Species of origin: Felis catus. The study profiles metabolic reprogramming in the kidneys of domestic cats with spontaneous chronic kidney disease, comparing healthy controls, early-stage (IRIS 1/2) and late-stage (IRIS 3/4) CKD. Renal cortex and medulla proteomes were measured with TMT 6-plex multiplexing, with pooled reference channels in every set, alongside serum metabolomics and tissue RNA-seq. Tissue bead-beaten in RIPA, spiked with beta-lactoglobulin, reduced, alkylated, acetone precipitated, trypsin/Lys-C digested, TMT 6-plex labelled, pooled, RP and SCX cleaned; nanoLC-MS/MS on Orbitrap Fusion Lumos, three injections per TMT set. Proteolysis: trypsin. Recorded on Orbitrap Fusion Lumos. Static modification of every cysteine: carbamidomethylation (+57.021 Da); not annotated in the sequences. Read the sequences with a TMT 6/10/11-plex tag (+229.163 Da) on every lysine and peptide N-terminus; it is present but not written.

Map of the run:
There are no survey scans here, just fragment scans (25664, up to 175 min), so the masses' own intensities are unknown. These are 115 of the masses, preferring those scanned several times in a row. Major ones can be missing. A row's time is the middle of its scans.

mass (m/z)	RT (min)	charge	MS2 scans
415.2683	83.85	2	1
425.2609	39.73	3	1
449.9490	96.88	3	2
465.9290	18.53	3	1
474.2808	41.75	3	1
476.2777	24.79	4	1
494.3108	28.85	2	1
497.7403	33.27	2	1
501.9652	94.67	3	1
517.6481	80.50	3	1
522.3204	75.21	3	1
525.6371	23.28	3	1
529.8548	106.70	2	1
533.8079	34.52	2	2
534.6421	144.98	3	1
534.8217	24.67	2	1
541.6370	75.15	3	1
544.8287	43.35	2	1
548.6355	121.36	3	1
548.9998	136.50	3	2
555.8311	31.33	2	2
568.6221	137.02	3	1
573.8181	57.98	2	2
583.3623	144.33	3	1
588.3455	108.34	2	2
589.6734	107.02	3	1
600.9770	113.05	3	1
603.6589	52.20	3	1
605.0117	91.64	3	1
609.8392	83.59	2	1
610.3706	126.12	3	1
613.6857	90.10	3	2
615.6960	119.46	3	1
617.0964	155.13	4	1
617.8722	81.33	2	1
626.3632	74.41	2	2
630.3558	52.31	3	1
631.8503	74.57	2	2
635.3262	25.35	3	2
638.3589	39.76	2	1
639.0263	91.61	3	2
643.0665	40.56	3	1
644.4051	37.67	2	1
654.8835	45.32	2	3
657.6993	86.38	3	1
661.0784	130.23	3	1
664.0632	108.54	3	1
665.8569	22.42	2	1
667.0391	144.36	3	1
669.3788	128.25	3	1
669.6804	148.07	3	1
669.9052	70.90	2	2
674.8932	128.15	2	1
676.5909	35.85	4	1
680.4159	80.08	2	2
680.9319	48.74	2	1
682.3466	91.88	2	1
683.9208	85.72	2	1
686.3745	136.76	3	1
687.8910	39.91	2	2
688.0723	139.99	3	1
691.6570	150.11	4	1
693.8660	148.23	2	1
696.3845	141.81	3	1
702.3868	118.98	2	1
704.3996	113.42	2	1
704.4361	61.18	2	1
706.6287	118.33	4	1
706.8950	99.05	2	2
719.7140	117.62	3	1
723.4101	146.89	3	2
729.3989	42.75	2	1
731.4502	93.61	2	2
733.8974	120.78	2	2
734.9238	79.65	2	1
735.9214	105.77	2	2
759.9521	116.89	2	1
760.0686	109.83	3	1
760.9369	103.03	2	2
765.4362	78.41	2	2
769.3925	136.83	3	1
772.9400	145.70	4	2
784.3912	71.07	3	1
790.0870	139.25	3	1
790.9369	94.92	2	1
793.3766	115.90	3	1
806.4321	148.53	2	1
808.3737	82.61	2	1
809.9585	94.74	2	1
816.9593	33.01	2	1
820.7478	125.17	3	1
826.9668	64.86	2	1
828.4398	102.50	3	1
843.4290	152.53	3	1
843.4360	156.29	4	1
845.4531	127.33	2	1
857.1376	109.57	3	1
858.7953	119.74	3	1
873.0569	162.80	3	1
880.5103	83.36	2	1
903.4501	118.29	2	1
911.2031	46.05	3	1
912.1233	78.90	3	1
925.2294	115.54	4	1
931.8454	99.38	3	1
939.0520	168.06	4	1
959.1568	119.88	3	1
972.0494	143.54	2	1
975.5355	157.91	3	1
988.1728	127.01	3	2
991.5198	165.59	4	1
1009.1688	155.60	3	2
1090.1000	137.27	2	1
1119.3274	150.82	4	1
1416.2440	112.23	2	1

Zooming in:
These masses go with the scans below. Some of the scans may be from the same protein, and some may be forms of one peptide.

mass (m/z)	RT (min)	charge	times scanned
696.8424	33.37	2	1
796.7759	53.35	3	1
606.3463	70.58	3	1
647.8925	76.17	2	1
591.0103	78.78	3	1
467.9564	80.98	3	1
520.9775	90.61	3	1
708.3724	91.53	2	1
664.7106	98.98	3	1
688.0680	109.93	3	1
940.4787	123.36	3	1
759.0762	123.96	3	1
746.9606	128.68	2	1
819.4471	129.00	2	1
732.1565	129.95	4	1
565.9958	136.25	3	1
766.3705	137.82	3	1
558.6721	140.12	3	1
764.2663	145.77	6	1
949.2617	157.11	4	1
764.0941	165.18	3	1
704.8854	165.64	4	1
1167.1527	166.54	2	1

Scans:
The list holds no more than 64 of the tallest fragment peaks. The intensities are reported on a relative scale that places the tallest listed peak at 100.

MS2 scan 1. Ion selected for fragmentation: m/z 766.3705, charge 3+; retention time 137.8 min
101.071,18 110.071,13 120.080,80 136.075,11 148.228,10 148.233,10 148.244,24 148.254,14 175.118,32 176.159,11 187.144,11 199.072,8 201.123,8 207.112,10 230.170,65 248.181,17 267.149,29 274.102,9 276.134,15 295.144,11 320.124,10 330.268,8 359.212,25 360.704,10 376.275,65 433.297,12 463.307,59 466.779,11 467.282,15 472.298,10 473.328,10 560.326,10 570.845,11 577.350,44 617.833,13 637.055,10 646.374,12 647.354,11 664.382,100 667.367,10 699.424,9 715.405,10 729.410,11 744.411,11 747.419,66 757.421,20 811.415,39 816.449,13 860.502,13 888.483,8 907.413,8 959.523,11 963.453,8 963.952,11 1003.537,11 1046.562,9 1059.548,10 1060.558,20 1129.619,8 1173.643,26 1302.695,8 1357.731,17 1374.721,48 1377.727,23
Peptide: no peptide assigned

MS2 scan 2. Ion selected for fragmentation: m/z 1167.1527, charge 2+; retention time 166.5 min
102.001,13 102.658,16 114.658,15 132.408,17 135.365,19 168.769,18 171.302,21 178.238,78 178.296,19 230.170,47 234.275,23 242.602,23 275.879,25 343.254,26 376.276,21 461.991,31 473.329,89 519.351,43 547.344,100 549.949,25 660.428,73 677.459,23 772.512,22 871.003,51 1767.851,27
Peptide: FGLIPEEFFQFLYPK
Confidence: 0.90
Close rivals: nothing close
Peak annotations:
102.001,13 [?] 102.658,16 [?] 114.658,15 [?] 132.408,17 [?] 135.365,19 [?] 168.769,18 [?] 171.302,21 [?] 178.238,78 [?] 178.296,19 [?] 230.170,47 [intact tag] 234.275,23 [?] 242.602,23 [?] 275.879,25 [?] 343.254,26 [?] 376.276,21 [y1] 461.991,31 [?] 473.329,89 [y2] 519.351,43 [a3] 547.344,100 [b3] 549.949,25 [?] 660.428,73 [b4] 677.459,23 [?] 772.512,22 [?] 871.003,51 [?] 1767.851,27 [?]

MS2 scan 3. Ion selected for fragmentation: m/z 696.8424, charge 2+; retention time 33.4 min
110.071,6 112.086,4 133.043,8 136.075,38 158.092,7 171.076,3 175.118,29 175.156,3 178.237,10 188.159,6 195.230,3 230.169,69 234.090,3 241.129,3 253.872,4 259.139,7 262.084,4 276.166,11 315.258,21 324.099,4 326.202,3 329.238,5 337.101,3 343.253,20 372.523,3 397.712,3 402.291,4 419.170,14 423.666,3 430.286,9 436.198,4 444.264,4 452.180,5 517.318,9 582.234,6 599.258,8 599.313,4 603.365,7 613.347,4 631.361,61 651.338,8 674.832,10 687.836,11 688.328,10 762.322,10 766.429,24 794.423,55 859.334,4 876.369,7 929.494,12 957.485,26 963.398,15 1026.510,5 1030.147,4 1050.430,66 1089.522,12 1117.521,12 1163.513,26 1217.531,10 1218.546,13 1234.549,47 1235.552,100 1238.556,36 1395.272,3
Peptide: LSSNYYCTR
Confidence: 0.99
Close rivals: nothing close
Peak annotations:
110.071,6 [?] 112.086,4 [immonium R-NH3] 133.043,8 [immonium C(cam)] 136.075,38 [immonium Y] 158.092,7 [y1-NH3] 171.076,3 [?] 175.118,29 [y1] 175.156,3 [?] 178.237,10 [?] 188.159,6 [?] 195.230,3 [?] 230.169,69 [intact tag] 234.090,3 [int(CT-CO)] 241.129,3 [?] 253.872,4 [?] 259.139,7 [y2-NH3] 262.084,4 [int(CT)] 276.166,11 [y2] 315.258,21 [a1] 324.099,4 [int(YC)] 326.202,3 [?] 329.238,5 [?] 337.101,3 [?] 343.253,20 [b1] 372.523,3 [?] 397.712,3 [?] 402.291,4 [a2] 419.170,14 [y3-NH3] 423.666,3 [?] 430.286,9 [b2] 436.198,4 [y3] 444.264,4 [?] 452.180,5 [int(SSNY)] 517.318,9 [b3] 582.234,6 [y4-NH3] 599.258,8 [y4] 599.313,4 [?] 603.365,7 [a4] 613.347,4 [b4-H2O] 631.361,61 [b4] 651.338,8 [?] 674.832,10 [?] 687.836,11 [precursor-H2O²⁺] 688.328,10 [precursor-NH3²⁺] 762.322,10 [y5] 766.429,24 [a5] 794.423,55 [b5] 859.334,4 [y6-NH3] 876.369,7 [y6] 929.494,12 [a6] 957.485,26 [b6] 963.398,15 [y7] 1026.510,5 [?] 1030.147,4 [?] 1050.430,66 [y8] 1089.522,12 [a7] 1117.521,12 [b7] 1163.513,26 [?] 1217.531,10 [?] 1218.546,13 [?] 1234.549,47 [?] 1235.552,100 [?] 1238.556,36 [?] 1395.272,3 [?]

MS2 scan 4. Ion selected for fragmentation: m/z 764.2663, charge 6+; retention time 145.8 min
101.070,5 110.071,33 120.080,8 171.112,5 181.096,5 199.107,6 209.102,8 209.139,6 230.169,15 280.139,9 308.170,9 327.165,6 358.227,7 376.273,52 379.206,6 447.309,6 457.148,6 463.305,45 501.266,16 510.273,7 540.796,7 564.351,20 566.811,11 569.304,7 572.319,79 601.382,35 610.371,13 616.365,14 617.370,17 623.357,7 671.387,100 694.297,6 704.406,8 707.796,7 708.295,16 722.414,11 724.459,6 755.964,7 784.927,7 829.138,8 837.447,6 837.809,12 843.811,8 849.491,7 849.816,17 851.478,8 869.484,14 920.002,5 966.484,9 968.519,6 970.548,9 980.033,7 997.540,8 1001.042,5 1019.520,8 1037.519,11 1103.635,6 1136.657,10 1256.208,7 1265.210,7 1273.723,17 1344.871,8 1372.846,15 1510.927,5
Peptide: QVDVPTQTGAFGILAAHVPTLQVLRPGLVVVHAEDGTTSK
Confidence: 0.90
Close rivals: nothing close
Peak annotations:
101.070,5 [immonium Q] 110.071,33 [immonium H] 120.080,8 [immonium F] 171.112,5 [int(GI)] 181.096,5 [int(PT-H2O)] 199.107,6 [int(PT)] 209.102,8 [int(AH)] 209.139,6 [?] 230.169,15 [intact tag] 280.139,9 [int(AAH)] 308.170,9 [int(AHV)] 327.165,6 [int(PTQ)] 358.227,7 [b1] 376.273,52 [y1] 379.206,6 [int(AAHV)] 447.309,6 [?] 457.148,6 [?] 463.305,45 [y2] 501.266,16 [?] 510.273,7 [?] 540.796,7 [?] 564.351,20 [y3] 566.811,11 [?] 569.304,7 [?] 572.319,79 [b3] 601.382,35 [?] 610.371,13 [?] 616.365,14 [?] 617.370,17 [?] 623.357,7 [?] 671.387,100 [b4] 694.297,6 [?] 704.406,8 [y5-H2O] 707.796,7 [?] 708.295,16 [?] 722.414,11 [y5] 724.459,6 [?] 755.964,7 [?] 784.927,7 [?] 829.138,8 [?] 837.447,6 [y6] 837.809,12 [?] 843.811,8 [?] 849.491,7 [y22³⁺] 849.816,17 [?] 851.478,8 [b6-H2O] 869.484,14 [b6] 920.002,5 [?] 966.484,9 [y7] 968.519,6 [b17²⁺] 970.548,9 [?] 980.033,7 [?] 997.540,8 [b7] 1001.042,5 [?] 1019.520,8 [y8-H2O] 1037.519,11 [y8] 1103.635,6 [?] 1136.657,10 [?] 1256.208,7 [?] 1265.210,7 [y22-NH3²⁺] 1273.723,17 [y22²⁺] 1344.871,8 [?] 1372.846,15 [?] 1510.927,5 [?]

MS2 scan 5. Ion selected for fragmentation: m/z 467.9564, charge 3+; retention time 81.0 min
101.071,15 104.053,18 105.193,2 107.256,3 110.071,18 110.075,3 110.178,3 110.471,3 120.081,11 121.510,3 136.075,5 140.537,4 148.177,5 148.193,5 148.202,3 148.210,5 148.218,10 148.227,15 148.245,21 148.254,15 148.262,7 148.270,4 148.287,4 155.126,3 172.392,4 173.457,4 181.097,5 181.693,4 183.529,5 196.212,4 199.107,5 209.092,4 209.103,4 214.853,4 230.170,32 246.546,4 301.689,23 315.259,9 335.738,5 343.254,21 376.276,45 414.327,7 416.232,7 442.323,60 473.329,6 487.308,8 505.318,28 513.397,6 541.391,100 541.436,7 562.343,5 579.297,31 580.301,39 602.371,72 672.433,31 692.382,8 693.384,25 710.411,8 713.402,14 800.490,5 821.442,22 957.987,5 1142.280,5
Peptide: LVVMQPEK
Confidence: 0.99
Close rivals: nothing close
Peak annotations:
101.071,15 [immonium Q] 104.053,18 [immonium M] 105.193,2 [?] 107.256,3 [?] 110.071,18 [?] 110.075,3 [?] 110.178,3 [?] 110.471,3 [?] 120.081,11 [?] 121.510,3 [?] 136.075,5 [?] 140.537,4 [?] 148.177,5 [?] 148.193,5 [?] 148.202,3 [?] 148.210,5 [?] 148.218,10 [?] 148.227,15 [?] 148.245,21 [?] 148.254,15 [?] 148.262,7 [?] 148.270,4 [?] 148.287,4 [?] 155.126,3 [?] 172.392,4 [?] 173.457,4 [?] 181.097,5 [?] 181.693,4 [?] 183.529,5 [?] 196.212,4 [?] 199.107,5 [?] 209.092,4 [?] 209.103,4 [?] 214.853,4 [?] 230.170,32 [intact tag] 246.546,4 [?] 301.689,23 [y3²⁺] 315.259,9 [a1] 335.738,5 [?] 343.254,21 [b1] 376.276,45 [y1] 414.327,7 [a2] 416.232,7 [?] 442.323,60 [b2] 473.329,6 [?] 487.308,8 [y2-H2O] 505.318,28 [y2] 513.397,6 [a3] 541.391,100 [b3] 541.436,7 [?] 562.343,5 [?] 579.297,31 [?] 580.301,39 [?] 602.371,72 [y3] 672.433,31 [b4] 692.382,8 [?] 693.384,25 [?] 710.411,8 [?] 713.402,14 [y4-NH3] 800.490,5 [b5] 821.442,22 [?] 957.987,5 [?] 1142.280,5 [?]

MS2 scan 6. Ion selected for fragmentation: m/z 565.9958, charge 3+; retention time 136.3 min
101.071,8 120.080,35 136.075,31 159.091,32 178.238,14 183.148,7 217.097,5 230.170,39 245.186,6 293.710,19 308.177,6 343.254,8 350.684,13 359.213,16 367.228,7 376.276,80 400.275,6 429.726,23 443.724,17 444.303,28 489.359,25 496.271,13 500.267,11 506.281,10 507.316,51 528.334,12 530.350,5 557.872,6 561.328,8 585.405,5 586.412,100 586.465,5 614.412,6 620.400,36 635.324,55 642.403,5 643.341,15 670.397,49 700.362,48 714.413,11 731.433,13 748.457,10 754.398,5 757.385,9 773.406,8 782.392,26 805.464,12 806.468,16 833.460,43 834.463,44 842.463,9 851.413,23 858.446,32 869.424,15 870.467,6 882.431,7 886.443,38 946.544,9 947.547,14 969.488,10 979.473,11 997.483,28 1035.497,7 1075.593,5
Peptide: EFEFSQLPLK
Confidence: 0.99
Close rivals: nothing close
Peak annotations:
101.071,8 [immonium Q] 120.080,35 [immonium F] 136.075,31 [?] 159.091,32 [?] 178.238,14 [?] 183.148,7 [?] 217.097,5 [?] 230.170,39 [intact tag] 245.186,6 [y2²⁺] 293.710,19 [y3²⁺] 308.177,6 [?] 343.254,8 [?] 350.684,13 [?] 359.213,16 [b1] 367.228,7 [?] 376.276,80 [y1] 400.275,6 [?] 429.726,23 [?] 443.724,17 [?] 444.303,28 [?] 489.359,25 [y2] 496.271,13 [?] 500.267,11 [?] 506.281,10 [b2] 507.316,51 [?] 528.334,12 [?] 530.350,5 [?] 557.872,6 [?] 561.328,8 [?] 585.405,5 [?] 586.412,100 [y3] 586.465,5 [?] 614.412,6 [?] 620.400,36 [?] 635.324,55 [b3] 642.403,5 [?] 643.341,15 [?] 670.397,49 [?] 700.362,48 [?] 714.413,11 [?] 731.433,13 [?] 748.457,10 [?] 754.398,5 [a4] 757.385,9 [?] 773.406,8 [?] 782.392,26 [b4] 805.464,12 [?] 806.468,16 [?] 833.460,43 [?] 834.463,44 [?] 842.463,9 [?] 851.413,23 [b5-H2O] 858.446,32 [?] 869.424,15 [b5] 870.467,6 [?] 882.431,7 [?] 886.443,38 [?] 946.544,9 [?] 947.547,14 [?] 969.488,10 [a6] 979.473,11 [b6-H2O] 997.483,28 [b6] 1035.497,7 [?] 1075.593,5 [?]
Looks chimeric with: LTPEYLQLMK, 3+, precursor 565.34. Ions: b2 444.303, y2 507.316, y3 620.400, b4 670.397, y4 748.457, b5 833.460, b6 946.544

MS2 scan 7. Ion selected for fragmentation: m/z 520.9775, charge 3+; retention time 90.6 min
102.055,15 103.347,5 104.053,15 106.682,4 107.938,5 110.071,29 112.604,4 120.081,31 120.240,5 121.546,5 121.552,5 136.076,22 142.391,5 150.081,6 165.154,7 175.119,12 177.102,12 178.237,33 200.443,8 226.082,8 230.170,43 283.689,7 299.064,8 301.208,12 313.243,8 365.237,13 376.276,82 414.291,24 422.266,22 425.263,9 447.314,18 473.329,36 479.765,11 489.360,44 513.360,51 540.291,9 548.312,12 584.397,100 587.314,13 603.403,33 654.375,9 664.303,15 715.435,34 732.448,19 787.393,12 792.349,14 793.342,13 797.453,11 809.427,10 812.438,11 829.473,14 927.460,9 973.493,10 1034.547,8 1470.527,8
Peptide: ALVAMNENLK
Confidence: 0.99
Close rivals: nothing close
Peak annotations:
102.055,15 [immonium E] 103.347,5 [?] 104.053,15 [immonium M] 106.682,4 [?] 107.938,5 [?] 110.071,29 [?] 112.604,4 [?] 120.081,31 [?] 120.240,5 [?] 121.546,5 [?] 121.552,5 [?] 136.076,22 [?] 142.391,5 [?] 150.081,6 [?] 165.154,7 [?] 175.119,12 [?] 177.102,12 [?] 178.237,33 [?] 200.443,8 [?] 226.082,8 [?] 230.170,43 [intact tag] 283.689,7 [?] 299.064,8 [?] 301.208,12 [b1] 313.243,8 [?] 365.237,13 [?] 376.276,82 [y1] 414.291,24 [b2] 422.266,22 [?] 425.263,9 [?] 447.314,18 [?] 473.329,36 [?] 479.765,11 [?] 489.360,44 [y2] 513.360,51 [b3] 540.291,9 [?] 548.312,12 [?] 584.397,100 [b4] 587.314,13 [?] 603.403,33 [y3] 654.375,9 [?] 664.303,15 [?] 715.435,34 [b5] 732.448,19 [y4] 787.393,12 [?] 792.349,14 [?] 793.342,13 [?] 797.453,11 [?] 809.427,10 [?] 812.438,11 [?] 829.473,14 [b6] 927.460,9 [?] 973.493,10 [?] 1034.547,8 [?] 1470.527,8 [?]

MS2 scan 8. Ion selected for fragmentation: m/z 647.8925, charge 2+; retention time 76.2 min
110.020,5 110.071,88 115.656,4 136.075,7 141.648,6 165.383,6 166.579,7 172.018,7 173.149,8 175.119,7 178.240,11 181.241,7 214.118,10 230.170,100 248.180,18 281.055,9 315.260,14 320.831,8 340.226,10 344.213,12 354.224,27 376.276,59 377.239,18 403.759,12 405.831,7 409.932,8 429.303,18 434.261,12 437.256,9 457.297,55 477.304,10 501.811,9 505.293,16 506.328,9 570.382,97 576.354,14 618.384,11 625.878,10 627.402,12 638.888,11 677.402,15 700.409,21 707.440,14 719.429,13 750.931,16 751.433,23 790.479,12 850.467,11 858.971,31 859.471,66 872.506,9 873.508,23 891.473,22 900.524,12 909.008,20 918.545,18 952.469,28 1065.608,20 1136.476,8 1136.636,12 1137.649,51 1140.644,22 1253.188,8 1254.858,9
Peptide: FGALTAEK
Confidence: 0.99
Close rivals: nothing close
Peak annotations:
110.020,5 [?] 110.071,88 [?] 115.656,4 [?] 136.075,7 [?] 141.648,6 [?] 165.383,6 [?] 166.579,7 [?] 172.018,7 [?] 173.149,8 [?] 175.119,7 [?] 178.240,11 [?] 181.241,7 [?] 214.118,10 [?] 230.170,100 [intact tag] 248.180,18 [?] 281.055,9 [?] 315.260,14 [?] 320.831,8 [?] 340.226,10 [?] 344.213,12 [?] 354.224,27 [?] 376.276,59 [y1] 377.239,18 [b1] 403.759,12 [?] 405.831,7 [?] 409.932,8 [?] 429.303,18 [?] 434.261,12 [b2] 437.256,9 [?] 457.297,55 [?] 477.304,10 [a3] 501.811,9 [?] 505.293,16 [b3] 506.328,9 [?] 570.382,97 [?] 576.354,14 [y3] 618.384,11 [b4] 625.878,10 [?] 627.402,12 [?] 638.888,11 [precursor-H2O²⁺] 677.402,15 [y4] 700.409,21 [?] 707.440,14 [?] 719.429,13 [b5] 750.931,16 [?] 751.433,23 [?] 790.479,12 [?] 850.467,11 [?] 858.971,31 [?] 859.471,66 [?] 872.506,9 [?] 873.508,23 [?] 891.473,22 [?] 900.524,12 [y7-H2O] 909.008,20 [?] 918.545,18 [y7] 952.469,28 [?] 1065.608,20 [?] 1136.476,8 [?] 1136.636,12 [?] 1137.649,51 [?] 1140.644,22 [?] 1253.188,8 [?] 1254.858,9 [?]

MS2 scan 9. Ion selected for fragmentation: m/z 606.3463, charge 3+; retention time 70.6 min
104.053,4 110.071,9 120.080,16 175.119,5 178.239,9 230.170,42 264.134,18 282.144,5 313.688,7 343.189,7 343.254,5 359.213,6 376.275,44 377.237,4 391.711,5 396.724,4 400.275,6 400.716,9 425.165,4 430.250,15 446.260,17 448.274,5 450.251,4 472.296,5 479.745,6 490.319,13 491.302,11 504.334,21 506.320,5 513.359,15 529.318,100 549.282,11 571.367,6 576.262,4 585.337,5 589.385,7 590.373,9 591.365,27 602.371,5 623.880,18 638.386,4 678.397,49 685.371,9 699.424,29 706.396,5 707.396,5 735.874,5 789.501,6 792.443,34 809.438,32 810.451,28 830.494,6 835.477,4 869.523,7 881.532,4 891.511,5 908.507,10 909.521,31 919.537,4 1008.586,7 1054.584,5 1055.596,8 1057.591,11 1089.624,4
Peptide: EAVPPSVVMSSQK
Confidence: 0.99
Close rivals: nothing close
Peak annotations:
104.053,4 [immonium M] 110.071,9 [?] 120.080,16 [?] 175.119,5 [?] 178.239,9 [?] 230.170,42 [intact tag] 264.134,18 [int(PPS-H2O)] 282.144,5 [int(PPS)] 313.688,7 [?] 343.189,7 [?] 343.254,5 [?] 359.213,6 [b1] 376.275,44 [y1] 377.237,4 [?] 391.711,5 [?] 396.724,4 [?] 400.275,6 [?] 400.716,9 [?] 425.165,4 [?] 430.250,15 [b2] 446.260,17 [?] 448.274,5 [?] 450.251,4 [?] 472.296,5 [?] 479.745,6 [?] 490.319,13 [?] 491.302,11 [?] 504.334,21 [y2] 506.320,5 [?] 513.359,15 [?] 529.318,100 [b3] 549.282,11 [?] 571.367,6 [?] 576.262,4 [?] 585.337,5 [?] 589.385,7 [?] 590.373,9 [?] 591.365,27 [y3] 602.371,5 [?] 623.880,18 [?] 638.386,4 [?] 678.397,49 [y4] 685.371,9 [?] 699.424,29 [?] 706.396,5 [?] 707.396,5 [?] 735.874,5 [?] 789.501,6 [?] 792.443,34 [b6-H2O] 809.438,32 [y5] 810.451,28 [b6] 830.494,6 [?] 835.477,4 [?] 869.523,7 [?] 881.532,4 [a7] 891.511,5 [b7-H2O] 908.507,10 [y6] 909.521,31 [b7] 919.537,4 [?] 1008.586,7 [b8] 1054.584,5 [?] 1055.596,8 [?] 1057.591,11 [?] 1089.624,4 [?]

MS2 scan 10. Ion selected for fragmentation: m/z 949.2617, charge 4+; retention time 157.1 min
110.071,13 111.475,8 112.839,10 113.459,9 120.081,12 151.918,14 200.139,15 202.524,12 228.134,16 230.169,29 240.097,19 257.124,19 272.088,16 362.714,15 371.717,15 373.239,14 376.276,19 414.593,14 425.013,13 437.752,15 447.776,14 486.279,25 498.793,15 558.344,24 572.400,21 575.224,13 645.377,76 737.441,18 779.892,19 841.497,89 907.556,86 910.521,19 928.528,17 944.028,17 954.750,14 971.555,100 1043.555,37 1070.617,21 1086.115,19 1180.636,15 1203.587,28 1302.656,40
Peptide: TNLSPVSDCVQQVVELLQEQNIVPHTIM(+15.99)K
Confidence: 0.90
Close rivals: nothing close
Peak annotations:
110.071,13 [immonium H] 111.475,8 [?] 112.839,10 [?] 113.459,9 [?] 120.081,12 [?] 151.918,14 [?] 200.139,15 [int(NL-CO)] 202.524,12 [?] 228.134,16 [int(NL)] 230.169,29 [intact tag] 240.097,19 [?] 257.124,19 [int(QQ)] 272.088,16 [?] 362.714,15 [?] 371.717,15 [?] 373.239,14 [?] 376.276,19 [y1] 414.593,14 [?] 425.013,13 [?] 437.752,15 [y5²⁺] 447.776,14 [?] 486.279,25 [y6²⁺] 498.793,15 [?] 558.344,24 [b3] 572.400,21 [y3-CH4SO] 575.224,13 [?] 645.377,76 [b4] 737.441,18 [y4] 779.892,19 [?] 841.497,89 [b6] 907.556,86 [y6-CH4SO] 910.521,19 [b7-H2O] 928.528,17 [b7] 944.028,17 [?] 954.750,14 [?] 971.555,100 [y6] 1043.555,37 [b8] 1070.617,21 [y7] 1086.115,19 [?] 1180.636,15 [?] 1203.587,28 [b9] 1302.656,40 [b10]

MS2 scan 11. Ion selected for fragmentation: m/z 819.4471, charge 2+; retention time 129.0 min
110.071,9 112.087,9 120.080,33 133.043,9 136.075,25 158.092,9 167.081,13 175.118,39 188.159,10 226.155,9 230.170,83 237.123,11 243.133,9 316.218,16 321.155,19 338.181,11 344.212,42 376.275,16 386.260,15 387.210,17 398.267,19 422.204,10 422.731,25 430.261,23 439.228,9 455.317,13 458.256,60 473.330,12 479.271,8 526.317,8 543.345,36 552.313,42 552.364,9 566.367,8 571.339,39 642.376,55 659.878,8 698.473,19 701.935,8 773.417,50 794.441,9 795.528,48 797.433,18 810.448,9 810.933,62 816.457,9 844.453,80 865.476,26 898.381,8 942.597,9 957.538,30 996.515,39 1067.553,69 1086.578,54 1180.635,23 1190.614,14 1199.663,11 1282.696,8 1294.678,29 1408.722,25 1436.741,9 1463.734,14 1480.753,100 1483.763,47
Peptide: NNIAMALELTYR
Confidence: 0.99
Close rivals: nothing close
Peak annotations:
110.071,9 [?] 112.087,9 [immonium R-NH3] 120.080,33 [?] 133.043,9 [?] 136.075,25 [immonium Y] 158.092,9 [y1-NH3] 167.081,13 [?] 175.118,39 [y1] 188.159,10 [?] 226.155,9 [?] 230.170,83 [intact tag] 237.123,11 [?] 243.133,9 [int(LE)] 316.218,16 [a1] 321.155,19 [y2-NH3] 338.181,11 [y2] 344.212,42 [b1] 376.275,16 [?] 386.260,15 [?] 387.210,17 [?] 398.267,19 [?] 422.204,10 [y3-NH3] 422.731,25 [?] 430.261,23 [a2] 439.228,9 [y3] 455.317,13 [?] 458.256,60 [b2] 473.330,12 [?] 479.271,8 [?] 526.317,8 [?] 543.345,36 [a3] 552.313,42 [y4] 552.364,9 [?] 566.367,8 [?] 571.339,39 [b3] 642.376,55 [b4] 659.878,8 [?] 698.473,19 [?] 701.935,8 [?] 773.417,50 [b5] 794.441,9 [y6] 795.528,48 [?] 797.433,18 [?] 810.448,9 [precursor-H2O²⁺] 810.933,62 [precursor-NH3²⁺] 816.457,9 [a6] 844.453,80 [b6] 865.476,26 [y7] 898.381,8 [?] 942.597,9 [?] 957.538,30 [b7] 996.515,39 [y8] 1067.553,69 [y9] 1086.578,54 [b8] 1180.635,23 [y10] 1190.614,14 [?] 1199.663,11 [b9] 1282.696,8 [b10-H2O] 1294.678,29 [y11] 1408.722,25 [?] 1436.741,9 [?] 1463.734,14 [?] 1480.753,100 [?] 1483.763,47 [?]

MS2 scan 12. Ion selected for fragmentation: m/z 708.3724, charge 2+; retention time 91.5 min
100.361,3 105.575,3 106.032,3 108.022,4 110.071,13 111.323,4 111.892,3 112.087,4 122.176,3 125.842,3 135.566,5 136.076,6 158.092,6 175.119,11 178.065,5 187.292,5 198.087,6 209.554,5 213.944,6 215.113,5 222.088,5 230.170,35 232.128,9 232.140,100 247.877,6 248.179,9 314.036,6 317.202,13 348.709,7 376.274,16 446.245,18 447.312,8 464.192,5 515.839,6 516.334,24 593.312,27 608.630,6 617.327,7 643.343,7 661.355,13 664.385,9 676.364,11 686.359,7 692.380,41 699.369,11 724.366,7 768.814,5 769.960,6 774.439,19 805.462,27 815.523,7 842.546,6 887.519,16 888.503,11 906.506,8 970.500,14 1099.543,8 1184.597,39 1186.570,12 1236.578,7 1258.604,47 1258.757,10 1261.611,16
Peptide: SEFVLTYDGR
Confidence: 0.99
Close rivals: nothing close
Peak annotations:
100.361,3 [?] 105.575,3 [?] 106.032,3 [?] 108.022,4 [?] 110.071,13 [?] 111.323,4 [?] 111.892,3 [?] 112.087,4 [immonium R-NH3] 122.176,3 [?] 125.842,3 [?] 135.566,5 [?] 136.076,6 [immonium Y] 158.092,6 [y1-NH3] 175.119,11 [y1] 178.065,5 [?] 187.292,5 [?] 198.087,6 [?] 209.554,5 [?] 213.944,6 [?] 215.113,5 [y2-NH3] 222.088,5 [?] 230.170,35 [intact tag] 232.128,9 [?] 232.140,100 [y2] 247.877,6 [?] 248.179,9 [?] 314.036,6 [?] 317.202,13 [b1] 348.709,7 [?] 376.274,16 [?] 446.245,18 [b2] 447.312,8 [?] 464.192,5 [?] 515.839,6 [?] 516.334,24 [?] 593.312,27 [b3] 608.630,6 [?] 617.327,7 [?] 643.343,7 [?] 661.355,13 [?] 664.385,9 [a4] 676.364,11 [?] 686.359,7 [?] 692.380,41 [b4] 699.369,11 [precursor-H2O²⁺] 724.366,7 [y6] 768.814,5 [?] 769.960,6 [?] 774.439,19 [?] 805.462,27 [b5] 815.523,7 [?] 842.546,6 [?] 887.519,16 [?] 888.503,11 [b6-H2O] 906.506,8 [b6] 970.500,14 [y8] 1099.543,8 [y9] 1184.597,39 [b8] 1186.570,12 [?] 1236.578,7 [?] 1258.604,47 [?] 1258.757,10 [?] 1261.611,16 [?]

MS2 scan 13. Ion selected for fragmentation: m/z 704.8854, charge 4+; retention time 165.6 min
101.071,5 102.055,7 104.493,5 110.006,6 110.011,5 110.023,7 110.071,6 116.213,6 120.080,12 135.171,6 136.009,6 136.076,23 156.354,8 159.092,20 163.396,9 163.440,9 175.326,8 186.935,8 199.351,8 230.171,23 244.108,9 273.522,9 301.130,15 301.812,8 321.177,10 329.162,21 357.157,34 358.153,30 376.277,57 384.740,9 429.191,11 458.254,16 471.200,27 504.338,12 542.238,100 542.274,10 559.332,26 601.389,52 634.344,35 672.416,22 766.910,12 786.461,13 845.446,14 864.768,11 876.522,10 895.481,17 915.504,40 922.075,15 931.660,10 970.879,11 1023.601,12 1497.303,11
Peptide: unassigned

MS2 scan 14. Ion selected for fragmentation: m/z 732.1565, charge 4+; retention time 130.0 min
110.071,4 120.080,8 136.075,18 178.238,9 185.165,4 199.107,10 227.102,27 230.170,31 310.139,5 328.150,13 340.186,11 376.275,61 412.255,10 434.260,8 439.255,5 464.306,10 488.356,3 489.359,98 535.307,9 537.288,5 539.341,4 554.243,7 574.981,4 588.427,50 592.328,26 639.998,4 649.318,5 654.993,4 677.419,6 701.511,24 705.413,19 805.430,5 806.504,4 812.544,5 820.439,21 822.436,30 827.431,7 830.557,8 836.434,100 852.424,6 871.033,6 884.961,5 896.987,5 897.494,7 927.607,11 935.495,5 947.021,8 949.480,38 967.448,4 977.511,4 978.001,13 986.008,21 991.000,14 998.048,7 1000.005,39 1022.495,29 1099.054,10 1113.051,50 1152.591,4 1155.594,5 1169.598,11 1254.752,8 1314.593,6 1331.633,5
Peptide: GFTGIDSDYEKPETPELVLK
Confidence: 0.99
Close rivals: nothing close
Peak annotations:
110.071,4 [?] 120.080,8 [immonium F] 136.075,18 [immonium Y] 178.238,9 [?] 185.165,4 [?] 199.107,10 [int(TP)] 227.102,27 [int(PE)] 230.170,31 [intact tag] 310.139,5 [int(PET-H2O)] 328.150,13 [int(PET)] 340.186,11 [int(PEL)] 376.275,61 [y1] 412.255,10 [?] 434.260,8 [b2] 439.255,5 [int(PELV)] 464.306,10 [y6²⁺] 488.356,3 [?] 489.359,98 [y2] 535.307,9 [b3] 537.288,5 [?] 539.341,4 [?] 554.243,7 [int(PETPE)] 574.981,4 [?] 588.427,50 [y3] 592.328,26 [b4] 639.998,4 [?] 649.318,5 [?] 654.993,4 [?] 677.419,6 [a5] 701.511,24 [y4] 705.413,19 [b5] 805.430,5 [?] 806.504,4 [y10²⁺] 812.544,5 [y5-H2O] 820.439,21 [b6] 822.436,30 [?] 827.431,7 [b11-H2O²⁺] 830.557,8 [y5] 836.434,100 [b11²⁺] 852.424,6 [?] 871.033,6 [y11²⁺] 884.961,5 [b12²⁺] 896.987,5 [?] 897.494,7 [?] 927.607,11 [y6] 935.495,5 [?] 947.021,8 [?] 949.480,38 [b13²⁺] 967.448,4 [?] 977.511,4 [?] 978.001,13 [?] 986.008,21 [?] 991.000,14 [b14-H2O²⁺] 998.048,7 [?] 1000.005,39 [b14²⁺] 1022.495,29 [b8] 1099.054,10 [?] 1113.051,50 [b16²⁺] 1152.591,4 [?] 1155.594,5 [?] 1169.598,11 [b17²⁺] 1254.752,8 [y9] 1314.593,6 [b10] 1331.633,5 [?]

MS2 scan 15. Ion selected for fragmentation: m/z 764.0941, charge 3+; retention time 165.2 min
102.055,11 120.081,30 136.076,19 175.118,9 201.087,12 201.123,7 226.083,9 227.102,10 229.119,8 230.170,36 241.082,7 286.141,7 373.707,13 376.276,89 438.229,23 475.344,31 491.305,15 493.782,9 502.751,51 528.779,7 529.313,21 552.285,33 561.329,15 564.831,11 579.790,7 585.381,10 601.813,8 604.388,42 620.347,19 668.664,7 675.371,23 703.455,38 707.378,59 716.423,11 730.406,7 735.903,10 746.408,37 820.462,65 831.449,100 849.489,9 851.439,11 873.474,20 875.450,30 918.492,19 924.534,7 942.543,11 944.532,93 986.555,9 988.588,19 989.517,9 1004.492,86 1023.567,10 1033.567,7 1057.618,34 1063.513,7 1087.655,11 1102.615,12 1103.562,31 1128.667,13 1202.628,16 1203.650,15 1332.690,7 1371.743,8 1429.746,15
Peptide: LELMDIIAENVLSEDK
Confidence: 0.99
Close rivals: nothing close
Peak annotations:
102.055,11 [immonium E] 120.081,30 [?] 136.076,19 [?] 175.118,9 [?] 201.087,12 [?] 201.123,7 [?] 226.083,9 [?] 227.102,10 [?] 229.119,8 [?] 230.170,36 [intact tag] 241.082,7 [?] 286.141,7 [?] 373.707,13 [?] 376.276,89 [y1] 438.229,23 [?] 475.344,31 [?] 491.305,15 [y2] 493.782,9 [?] 502.751,51 [?] 528.779,7 [?] 529.313,21 [?] 552.285,33 [?] 561.329,15 [?] 564.831,11 [?] 579.790,7 [?] 585.381,10 [b3] 601.813,8 [?] 604.388,42 [?] 620.347,19 [y3] 668.664,7 [?] 675.371,23 [?] 703.455,38 [?] 707.378,59 [y4] 716.423,11 [b4] 730.406,7 [?] 735.903,10 [?] 746.408,37 [?] 820.462,65 [y5] 831.449,100 [b5] 849.489,9 [?] 851.439,11 [?] 873.474,20 [?] 875.450,30 [?] 918.492,19 [?] 924.534,7 [?] 942.543,11 [?] 944.532,93 [b6] 986.555,9 [?] 988.588,19 [?] 989.517,9 [?] 1004.492,86 [?] 1023.567,10 [?] 1033.567,7 [y7] 1057.618,34 [b7] 1063.513,7 [?] 1087.655,11 [?] 1102.615,12 [?] 1103.562,31 [?] 1128.667,13 [?] 1202.628,16 [?] 1203.650,15 [?] 1332.690,7 [?] 1371.743,8 [b10] 1429.746,15 [?]
Looks chimeric with: MSINAEEVVVGDLVEVK, 3+, precursor 763.76. Ions: y2 475.344, b3 561.329, y3 604.388, b4 675.371, y4 703.455, b5 746.408, b6 875.450, y7 988.588, b7 1004.492, y8 1087.655, b8 1103.562, b9 1202.628

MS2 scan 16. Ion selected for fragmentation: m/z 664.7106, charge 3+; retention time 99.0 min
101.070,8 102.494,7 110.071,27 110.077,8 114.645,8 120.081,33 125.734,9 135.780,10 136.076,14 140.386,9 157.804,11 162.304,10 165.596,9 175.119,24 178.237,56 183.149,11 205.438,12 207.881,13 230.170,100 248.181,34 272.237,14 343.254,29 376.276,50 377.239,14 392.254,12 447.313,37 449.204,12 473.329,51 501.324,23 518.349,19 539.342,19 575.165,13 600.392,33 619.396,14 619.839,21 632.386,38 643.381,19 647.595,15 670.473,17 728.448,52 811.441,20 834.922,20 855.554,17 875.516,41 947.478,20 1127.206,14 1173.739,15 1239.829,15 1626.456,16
Peptide: ISAVQFPESANTAAK
Confidence: 0.99
Close rivals: nothing close
Peak annotations:
101.070,8 [immonium Q] 102.494,7 [?] 110.071,27 [?] 110.077,8 [?] 114.645,8 [?] 120.081,33 [immonium F] 125.734,9 [?] 135.780,10 [?] 136.076,14 [?] 140.386,9 [?] 157.804,11 [?] 162.304,10 [?] 165.596,9 [?] 175.119,24 [?] 178.237,56 [?] 183.149,11 [?] 205.438,12 [?] 207.881,13 [?] 230.170,100 [intact tag] 248.181,34 [?] 272.237,14 [?] 343.254,29 [b1] 376.276,50 [y1] 377.239,14 [?] 392.254,12 [?] 447.313,37 [y2] 449.204,12 [?] 473.329,51 [a3] 501.324,23 [b3] 518.349,19 [y3] 539.342,19 [?] 575.165,13 [?] 600.392,33 [b4] 619.396,14 [y4] 619.839,21 [?] 632.386,38 [?] 643.381,19 [?] 647.595,15 [?] 670.473,17 [?] 728.448,52 [b5] 811.441,20 [?] 834.922,20 [?] 855.554,17 [?] 875.516,41 [b6] 947.478,20 [?] 1127.206,14 [?] 1173.739,15 [?] 1239.829,15 [?] 1626.456,16 [?]

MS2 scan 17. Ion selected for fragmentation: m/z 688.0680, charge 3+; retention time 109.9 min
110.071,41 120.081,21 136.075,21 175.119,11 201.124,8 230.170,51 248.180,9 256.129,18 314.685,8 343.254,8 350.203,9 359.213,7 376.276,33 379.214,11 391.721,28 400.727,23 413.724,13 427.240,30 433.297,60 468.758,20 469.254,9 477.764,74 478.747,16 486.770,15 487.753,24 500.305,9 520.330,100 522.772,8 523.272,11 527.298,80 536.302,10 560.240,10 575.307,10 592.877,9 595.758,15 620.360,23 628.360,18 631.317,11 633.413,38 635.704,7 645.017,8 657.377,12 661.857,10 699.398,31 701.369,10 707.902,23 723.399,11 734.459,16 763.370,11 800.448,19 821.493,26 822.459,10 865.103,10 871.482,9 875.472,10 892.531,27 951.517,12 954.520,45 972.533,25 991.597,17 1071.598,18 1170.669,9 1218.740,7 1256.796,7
Peptide: GVNQATATVVASTISGK
Confidence: 0.99
Close rivals: nothing close
Peak annotations:
110.071,41 [?] 120.081,21 [?] 136.075,21 [?] 175.119,11 [?] 201.124,8 [?] 230.170,51 [intact tag] 248.180,9 [?] 256.129,18 [?] 314.685,8 [?] 343.254,8 [?] 350.203,9 [?] 359.213,7 [?] 376.276,33 [y1] 379.214,11 [?] 391.721,28 [?] 400.727,23 [?] 413.724,13 [?] 427.240,30 [?] 433.297,60 [y2] 468.758,20 [?] 469.254,9 [?] 477.764,74 [?] 478.747,16 [?] 486.770,15 [?] 487.753,24 [?] 500.305,9 [b3] 520.330,100 [y3] 522.772,8 [?] 523.272,11 [?] 527.298,80 [?] 536.302,10 [?] 560.240,10 [?] 575.307,10 [?] 592.877,9 [?] 595.758,15 [?] 620.360,23 [?] 628.360,18 [b4] 631.317,11 [?] 633.413,38 [y4] 635.704,7 [?] 645.017,8 [?] 657.377,12 [?] 661.857,10 [?] 699.398,31 [b5] 701.369,10 [?] 707.902,23 [?] 723.399,11 [?] 734.459,16 [y5] 763.370,11 [?] 800.448,19 [b6] 821.493,26 [y6] 822.459,10 [?] 865.103,10 [?] 871.482,9 [b7] 875.472,10 [?] 892.531,27 [y7] 951.517,12 [?] 954.520,45 [b8-H2O] 972.533,25 [b8] 991.597,17 [y8] 1071.598,18 [b9] 1170.669,9 [b10] 1218.740,7 [?] 1256.796,7 [?]

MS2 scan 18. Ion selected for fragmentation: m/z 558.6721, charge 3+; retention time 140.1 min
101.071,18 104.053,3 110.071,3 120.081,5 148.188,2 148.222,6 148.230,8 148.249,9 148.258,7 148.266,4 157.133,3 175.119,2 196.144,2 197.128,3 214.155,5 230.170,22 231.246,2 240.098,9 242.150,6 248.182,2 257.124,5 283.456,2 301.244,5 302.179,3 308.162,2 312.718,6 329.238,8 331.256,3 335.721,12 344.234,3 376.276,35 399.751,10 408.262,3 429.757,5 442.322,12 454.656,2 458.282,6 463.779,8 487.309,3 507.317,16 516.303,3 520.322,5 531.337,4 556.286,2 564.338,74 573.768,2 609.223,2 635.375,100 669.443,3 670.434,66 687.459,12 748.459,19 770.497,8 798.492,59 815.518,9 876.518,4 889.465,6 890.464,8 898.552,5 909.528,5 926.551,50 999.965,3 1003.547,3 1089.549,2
Peptide: VLDLQQIAGMK
Confidence: 0.99
Close rivals: nothing close
Peak annotations:
101.071,18 [immonium Q] 104.053,3 [immonium M] 110.071,3 [?] 120.081,5 [?] 148.188,2 [?] 148.222,6 [?] 148.230,8 [?] 148.249,9 [?] 148.258,7 [?] 148.266,4 [?] 157.133,3 [?] 175.119,2 [?] 196.144,2 [?] 197.128,3 [?] 214.155,5 [int(LQ-CO)] 230.170,22 [intact tag] 231.246,2 [?] 240.098,9 [?] 242.150,6 [int(LQ)] 248.182,2 [?] 257.124,5 [int(QQ)] 283.456,2 [?] 301.244,5 [a1] 302.179,3 [?] 308.162,2 [?] 312.718,6 [?] 329.238,8 [b1] 331.256,3 [?] 335.721,12 [?] 344.234,3 [?] 376.276,35 [y1] 399.751,10 [?] 408.262,3 [?] 429.757,5 [?] 442.322,12 [b2] 454.656,2 [?] 458.282,6 [?] 463.779,8 [?] 487.309,3 [?] 507.317,16 [y2] 516.303,3 [?] 520.322,5 [?] 531.337,4 [?] 556.286,2 [?] 564.338,74 [y3] 573.768,2 [?] 609.223,2 [?] 635.375,100 [y4] 669.443,3 [?] 670.434,66 [b4] 687.459,12 [?] 748.459,19 [y5] 770.497,8 [a5] 798.492,59 [b5] 815.518,9 [?] 876.518,4 [y6] 889.465,6 [?] 890.464,8 [?] 898.552,5 [a6] 909.528,5 [b6-NH3] 926.551,50 [b6] 999.965,3 [?] 1003.547,3 [?] 1089.549,2 [?]

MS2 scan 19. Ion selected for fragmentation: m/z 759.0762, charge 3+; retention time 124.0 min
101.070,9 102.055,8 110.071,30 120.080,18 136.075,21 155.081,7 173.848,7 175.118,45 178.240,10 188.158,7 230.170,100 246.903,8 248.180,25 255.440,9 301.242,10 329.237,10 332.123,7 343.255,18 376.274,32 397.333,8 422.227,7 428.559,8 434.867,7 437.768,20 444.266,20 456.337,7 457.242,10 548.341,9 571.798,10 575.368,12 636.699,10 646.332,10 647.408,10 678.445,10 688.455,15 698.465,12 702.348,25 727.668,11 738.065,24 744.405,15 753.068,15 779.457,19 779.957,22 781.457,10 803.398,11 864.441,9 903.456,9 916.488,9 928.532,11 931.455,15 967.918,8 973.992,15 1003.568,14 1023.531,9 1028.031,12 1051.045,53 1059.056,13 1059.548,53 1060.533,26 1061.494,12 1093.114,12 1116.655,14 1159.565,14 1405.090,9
Peptide: VDEETQEVLENLKDR
Confidence: 0.99
Close rivals: nothing close
Peak annotations:
101.070,9 [immonium Q] 102.055,8 [immonium E] 110.071,30 [?] 120.080,18 [?] 136.075,21 [?] 155.081,7 [?] 173.848,7 [?] 175.118,45 [y1] 178.240,10 [?] 188.158,7 [?] 230.170,100 [intact tag] 246.903,8 [?] 248.180,25 [?] 255.440,9 [?] 301.242,10 [a1] 329.237,10 [b1] 332.123,7 [?] 343.255,18 [?] 376.274,32 [?] 397.333,8 [?] 422.227,7 [?] 428.559,8 [?] 434.867,7 [?] 437.768,20 [y5²⁺] 444.266,20 [b2] 456.337,7 [?] 457.242,10 [?] 548.341,9 [?] 571.798,10 [?] 575.368,12 [?] 636.699,10 [?] 646.332,10 [?] 647.408,10 [y3] 678.445,10 [?] 688.455,15 [?] 698.465,12 [?] 702.348,25 [b4] 727.668,11 [?] 738.065,24 [?] 744.405,15 [?] 753.068,15 [precursor-H2O³⁺] 779.457,19 [?] 779.957,22 [?] 781.457,10 [?] 803.398,11 [b5] 864.441,9 [?] 903.456,9 [a6] 916.488,9 [y13²⁺] 928.532,11 [?] 931.455,15 [b6] 967.918,8 [?] 973.992,15 [y14²⁺] 1003.568,14 [y6] 1023.531,9 [?] 1028.031,12 [?] 1051.045,53 [b14²⁺] 1059.056,13 [?] 1059.548,53 [?] 1060.533,26 [?] 1061.494,12 [?] 1093.114,12 [?] 1116.655,14 [y7] 1159.565,14 [b8] 1405.090,9 [?]

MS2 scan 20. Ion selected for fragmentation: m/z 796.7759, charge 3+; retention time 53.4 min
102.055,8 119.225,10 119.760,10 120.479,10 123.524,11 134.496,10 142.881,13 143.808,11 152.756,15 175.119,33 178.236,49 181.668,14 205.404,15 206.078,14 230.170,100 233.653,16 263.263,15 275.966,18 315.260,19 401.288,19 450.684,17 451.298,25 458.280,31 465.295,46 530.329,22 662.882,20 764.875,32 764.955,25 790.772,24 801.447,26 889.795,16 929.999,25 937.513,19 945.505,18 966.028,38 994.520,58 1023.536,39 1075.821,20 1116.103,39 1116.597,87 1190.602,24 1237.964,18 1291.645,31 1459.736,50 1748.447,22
Peptide: IDGGKPATGSTGTQEELLR
Confidence: 0.99
Close rivals: nothing close
Peak annotations:
102.055,8 [immonium E] 119.225,10 [?] 119.760,10 [?] 120.479,10 [?] 123.524,11 [?] 134.496,10 [?] 142.881,13 [?] 143.808,11 [?] 152.756,15 [?] 175.119,33 [y1] 178.236,49 [?] 181.668,14 [?] 205.404,15 [?] 206.078,14 [?] 230.170,100 [intact tag] 233.653,16 [?] 263.263,15 [?] 275.966,18 [?] 315.260,19 [a1] 401.288,19 [y3] 450.684,17 [?] 451.298,25 [?] 458.280,31 [b2] 465.295,46 [b5²⁺] 530.329,22 [y4] 662.882,20 [b10-H2O²⁺] 764.875,32 [?] 764.955,25 [?] 790.772,24 [precursor-H2O³⁺] 801.447,26 [b13²⁺] 889.795,16 [?] 929.999,25 [b15²⁺] 937.513,19 [y16²⁺] 945.505,18 [y8] 966.028,38 [y17²⁺] 994.520,58 [b16²⁺] 1023.536,39 [y18²⁺] 1075.821,20 [?] 1116.103,39 [?] 1116.597,87 [?] 1190.602,24 [y11] 1237.964,18 [?] 1291.645,31 [y12] 1459.736,50 [y14] 1748.447,22 [?]

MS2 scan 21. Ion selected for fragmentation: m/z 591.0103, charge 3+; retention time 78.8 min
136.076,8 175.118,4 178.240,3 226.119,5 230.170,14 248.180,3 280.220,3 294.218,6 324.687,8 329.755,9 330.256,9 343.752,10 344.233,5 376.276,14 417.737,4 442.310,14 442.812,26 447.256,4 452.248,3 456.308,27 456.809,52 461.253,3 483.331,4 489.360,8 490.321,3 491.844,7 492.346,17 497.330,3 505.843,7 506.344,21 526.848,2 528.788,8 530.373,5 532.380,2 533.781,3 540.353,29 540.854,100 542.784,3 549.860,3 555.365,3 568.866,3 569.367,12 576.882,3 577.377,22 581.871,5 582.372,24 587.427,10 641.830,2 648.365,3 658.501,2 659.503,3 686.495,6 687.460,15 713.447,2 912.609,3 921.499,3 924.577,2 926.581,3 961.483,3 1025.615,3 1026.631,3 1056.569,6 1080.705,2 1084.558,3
Peptide: RFDVSSYPTLK
Confidence: 0.90
Close rivals: nothing close
Peak annotations:
136.076,8 [immonium Y] 175.118,4 [?] 178.240,3 [?] 226.119,5 [?] 230.170,14 [intact tag] 248.180,3 [?] 280.220,3 [?] 294.218,6 [?] 324.687,8 [b3²⁺] 329.755,9 [?] 330.256,9 [?] 343.752,10 [?] 344.233,5 [y4²⁺] 376.276,14 [y1] 417.737,4 [b5²⁺] 442.310,14 [?] 442.812,26 [?] 447.256,4 [?] 452.248,3 [b6-H2O²⁺] 456.308,27 [?] 456.809,52 [?] 461.253,3 [b6²⁺] 483.331,4 [?] 489.360,8 [y2] 490.321,3 [?] 491.844,7 [?] 492.346,17 [?] 497.330,3 [?] 505.843,7 [?] 506.344,21 [?] 526.848,2 [?] 528.788,8 [?] 530.373,5 [?] 532.380,2 [?] 533.781,3 [b7-H2O²⁺] 540.353,29 [?] 540.854,100 [?] 542.784,3 [b7²⁺] 549.860,3 [?] 555.365,3 [?] 568.866,3 [?] 569.367,12 [?] 576.882,3 [?] 577.377,22 [?] 581.871,5 [?] 582.372,24 [?] 587.427,10 [?] 641.830,2 [b9²⁺] 648.365,3 [b3] 658.501,2 [?] 659.503,3 [?] 686.495,6 [?] 687.460,15 [y4] 713.447,2 [?] 912.609,3 [?] 921.499,3 [b6] 924.577,2 [?] 926.581,3 [?] 961.483,3 [?] 1025.615,3 [?] 1026.631,3 [?] 1056.569,6 [a7] 1080.705,2 [?] 1084.558,3 [b7]

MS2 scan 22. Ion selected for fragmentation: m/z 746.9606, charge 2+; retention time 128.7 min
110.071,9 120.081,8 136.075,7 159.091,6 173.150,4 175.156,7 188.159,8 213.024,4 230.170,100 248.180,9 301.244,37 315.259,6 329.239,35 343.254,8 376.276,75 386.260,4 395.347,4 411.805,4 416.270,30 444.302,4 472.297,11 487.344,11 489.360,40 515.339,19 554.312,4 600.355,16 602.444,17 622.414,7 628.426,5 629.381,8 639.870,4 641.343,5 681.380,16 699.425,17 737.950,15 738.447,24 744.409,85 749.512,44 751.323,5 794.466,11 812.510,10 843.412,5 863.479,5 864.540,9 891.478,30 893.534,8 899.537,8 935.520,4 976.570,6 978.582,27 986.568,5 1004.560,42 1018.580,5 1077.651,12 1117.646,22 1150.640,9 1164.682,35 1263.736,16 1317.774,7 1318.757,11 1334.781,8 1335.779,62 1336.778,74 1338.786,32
Peptide: VSVNDFIIK
Confidence: 0.99
Close rivals: nothing close
Peak annotations:
110.071,9 [?] 120.081,8 [immonium F] 136.075,7 [?] 159.091,6 [?] 173.150,4 [?] 175.156,7 [?] 188.159,8 [?] 213.024,4 [?] 230.170,100 [intact tag] 248.180,9 [?] 301.244,37 [a1] 315.259,6 [?] 329.239,35 [b1] 343.254,8 [?] 376.276,75 [y1] 386.260,4 [?] 395.347,4 [?] 411.805,4 [?] 416.270,30 [b2] 444.302,4 [?] 472.297,11 [?] 487.344,11 [a3] 489.360,40 [y2] 515.339,19 [b3] 554.312,4 [?] 600.355,16 [?] 602.444,17 [y3] 622.414,7 [?] 628.426,5 [?] 629.381,8 [b4] 639.870,4 [?] 641.343,5 [?] 681.380,16 [?] 699.425,17 [?] 737.950,15 [precursor-H2O²⁺] 738.447,24 [precursor-NH3²⁺] 744.409,85 [b5] 749.512,44 [y4] 751.323,5 [?] 794.466,11 [?] 812.510,10 [?] 843.412,5 [?] 863.479,5 [a6] 864.540,9 [y5] 891.478,30 [b6] 893.534,8 [?] 899.537,8 [?] 935.520,4 [?] 976.570,6 [a7] 978.582,27 [y6] 986.568,5 [?] 1004.560,42 [b7] 1018.580,5 [?] 1077.651,12 [y7] 1117.646,22 [b8] 1150.640,9 [?] 1164.682,35 [y8] 1263.736,16 [?] 1317.774,7 [?] 1318.757,11 [?] 1334.781,8 [?] 1335.779,62 [?] 1336.778,74 [?] 1338.786,32 [?]
Looks chimeric with: LEQVLSSMK, 2+, precursor 746.94. Ions: b2 472.297, b3 600.355, y4 681.380, b4 699.425, y5 794.466, b5 812.510, y6 893.534, b6 899.537, b7 986.568, y8 1150.640

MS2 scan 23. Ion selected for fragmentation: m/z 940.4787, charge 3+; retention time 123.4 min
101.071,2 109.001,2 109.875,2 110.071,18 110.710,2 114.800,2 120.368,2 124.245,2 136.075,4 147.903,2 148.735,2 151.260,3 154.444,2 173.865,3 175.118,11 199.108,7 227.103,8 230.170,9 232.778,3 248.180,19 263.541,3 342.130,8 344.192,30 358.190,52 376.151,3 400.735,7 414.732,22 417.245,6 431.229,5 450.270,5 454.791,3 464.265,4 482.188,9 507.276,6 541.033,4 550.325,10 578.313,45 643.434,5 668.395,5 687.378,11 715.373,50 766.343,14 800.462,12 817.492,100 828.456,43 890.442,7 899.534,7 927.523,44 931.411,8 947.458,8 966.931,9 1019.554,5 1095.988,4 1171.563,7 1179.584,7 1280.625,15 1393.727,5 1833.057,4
Peptide: YNAHLVPEDGTLTCSDPGIYVLR
Confidence: 0.99
Close rivals: nothing close
Peak annotations:
101.071,2 [?] 109.001,2 [?] 109.875,2 [?] 110.071,18 [immonium H] 110.710,2 [?] 114.800,2 [?] 120.368,2 [?] 124.245,2 [?] 136.075,4 [immonium Y] 147.903,2 [?] 148.735,2 [?] 151.260,3 [?] 154.444,2 [?] 173.865,3 [?] 175.118,11 [y1] 199.108,7 [int(PE-CO)] 227.103,8 [int(PE)] 230.170,9 [intact tag] 232.778,3 [?] 248.180,19 [?] 263.541,3 [?] 342.130,8 [int(PED)] 344.192,30 [?] 358.190,52 [b4²⁺] 376.151,3 [?] 400.735,7 [y7-NH3²⁺] 414.732,22 [b5²⁺] 417.245,6 [?] 431.229,5 [int(PGIY)] 450.270,5 [?] 454.791,3 [?] 464.265,4 [b6²⁺] 482.188,9 [?] 507.276,6 [b2] 541.033,4 [?] 550.325,10 [?] 578.313,45 [b3] 643.434,5 [?] 668.395,5 [?] 687.378,11 [a4] 715.373,50 [b4] 766.343,14 [?] 800.462,12 [y7-NH3] 817.492,100 [y7] 828.456,43 [b5] 890.442,7 [?] 899.534,7 [a6] 927.523,44 [b6] 931.411,8 [?] 947.458,8 [?] 966.931,9 [?] 1019.554,5 [y9] 1095.988,4 [?] 1171.563,7 [?] 1179.584,7 [y10] 1280.625,15 [y11] 1393.727,5 [?] 1833.057,4 [?]

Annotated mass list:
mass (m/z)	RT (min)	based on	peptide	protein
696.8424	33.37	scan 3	LSSNYYCTR	NADH dehydrogenase [ubiquinone] 1 alpha subcomplex subunit 7 (A0ABI8ASG2)
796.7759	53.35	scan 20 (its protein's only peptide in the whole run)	IDGGKPATGSTGTQEELLR	MICAL1 (rests on one peptide)
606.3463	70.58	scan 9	EAVPPSVVMSSQK	NADH dehydrogenase [ubiquinone] 1 alpha subcomplex subunit 7 (A0ABI8ASG2)
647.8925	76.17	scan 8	FGALTAEK	LYPLA2
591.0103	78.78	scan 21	RFDVSSYPTLK	PDIA4
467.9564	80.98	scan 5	LVVMQPEK	PDIA4
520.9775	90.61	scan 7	ALVAMNENLK	CCDC93
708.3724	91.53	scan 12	SEFVLTYDGR	PAPSS2
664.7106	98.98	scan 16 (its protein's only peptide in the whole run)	ISAVQFPESANTAAK	PDE3A (rests on one peptide)
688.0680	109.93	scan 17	GVNQATATVVASTISGK	HIP1
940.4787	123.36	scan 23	YNAHLVPEDGTLTCSDPGIYVLR	SEC14L2
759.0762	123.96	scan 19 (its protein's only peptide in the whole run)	VDEETQEVLENLKDR	SDF4 (rests on one peptide)
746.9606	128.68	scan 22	VSVNDFIIK	PDHX
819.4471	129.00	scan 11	NNIAMALELTYR	ATP5PB
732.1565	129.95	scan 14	GFTGIDSDYEKPETPELVLK	PAPSS2
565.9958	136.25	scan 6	EFEFSQLPLK	SRPRB
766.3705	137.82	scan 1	unlabelled	-
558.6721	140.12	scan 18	VLDLQQIAGMK	PSMD13
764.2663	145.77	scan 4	QVDVPTQTGAFGILAAHVPTLQVLRPGLVVVHAEDGTTSK	ATP5F1D
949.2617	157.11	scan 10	TNLSPVSDCVQQVVELLQEQNIVPHTIM(+15.99)K	PAPSS2
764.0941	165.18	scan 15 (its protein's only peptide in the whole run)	LELMDIIAENVLSEDK	Vacuolar protein sorting-associated protein 33A (A0ABI8AHF8) (rests on one peptide)
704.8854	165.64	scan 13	unlabelled	-
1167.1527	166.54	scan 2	FGLIPEEFFQFLYPK	ATP5PB

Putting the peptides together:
- Scans 2 and 11: 2 peptides of ATP synthase subunit b (ATP5PB, A0ABI7Z181). These scans cover residues 86-100 and 202-213 of its 286 residues.
- Scans 3 and 9: 2 peptides of NADH dehydrogenase [ubiquinone] 1 alpha subcomplex subunit 7 (A0ABI8ASG2). These scans cover residues 68-76 and 81-93 of its 132 residues.
- Scans 5 and 21: 2 peptides of Protein disulfide-isomerase (PDIA4, A0ABI8A4T8). These scans cover residues 396-406 and 505-512 of its 795 residues.
- Scans 10, 12 and 14: 3 peptides of 3'-phosphoadenosine 5'-phosphosulfate synthase 2 (PAPSS2, A0ABI7WD07). These scans cover residues 185-233 and 325-334 of its 626 residues.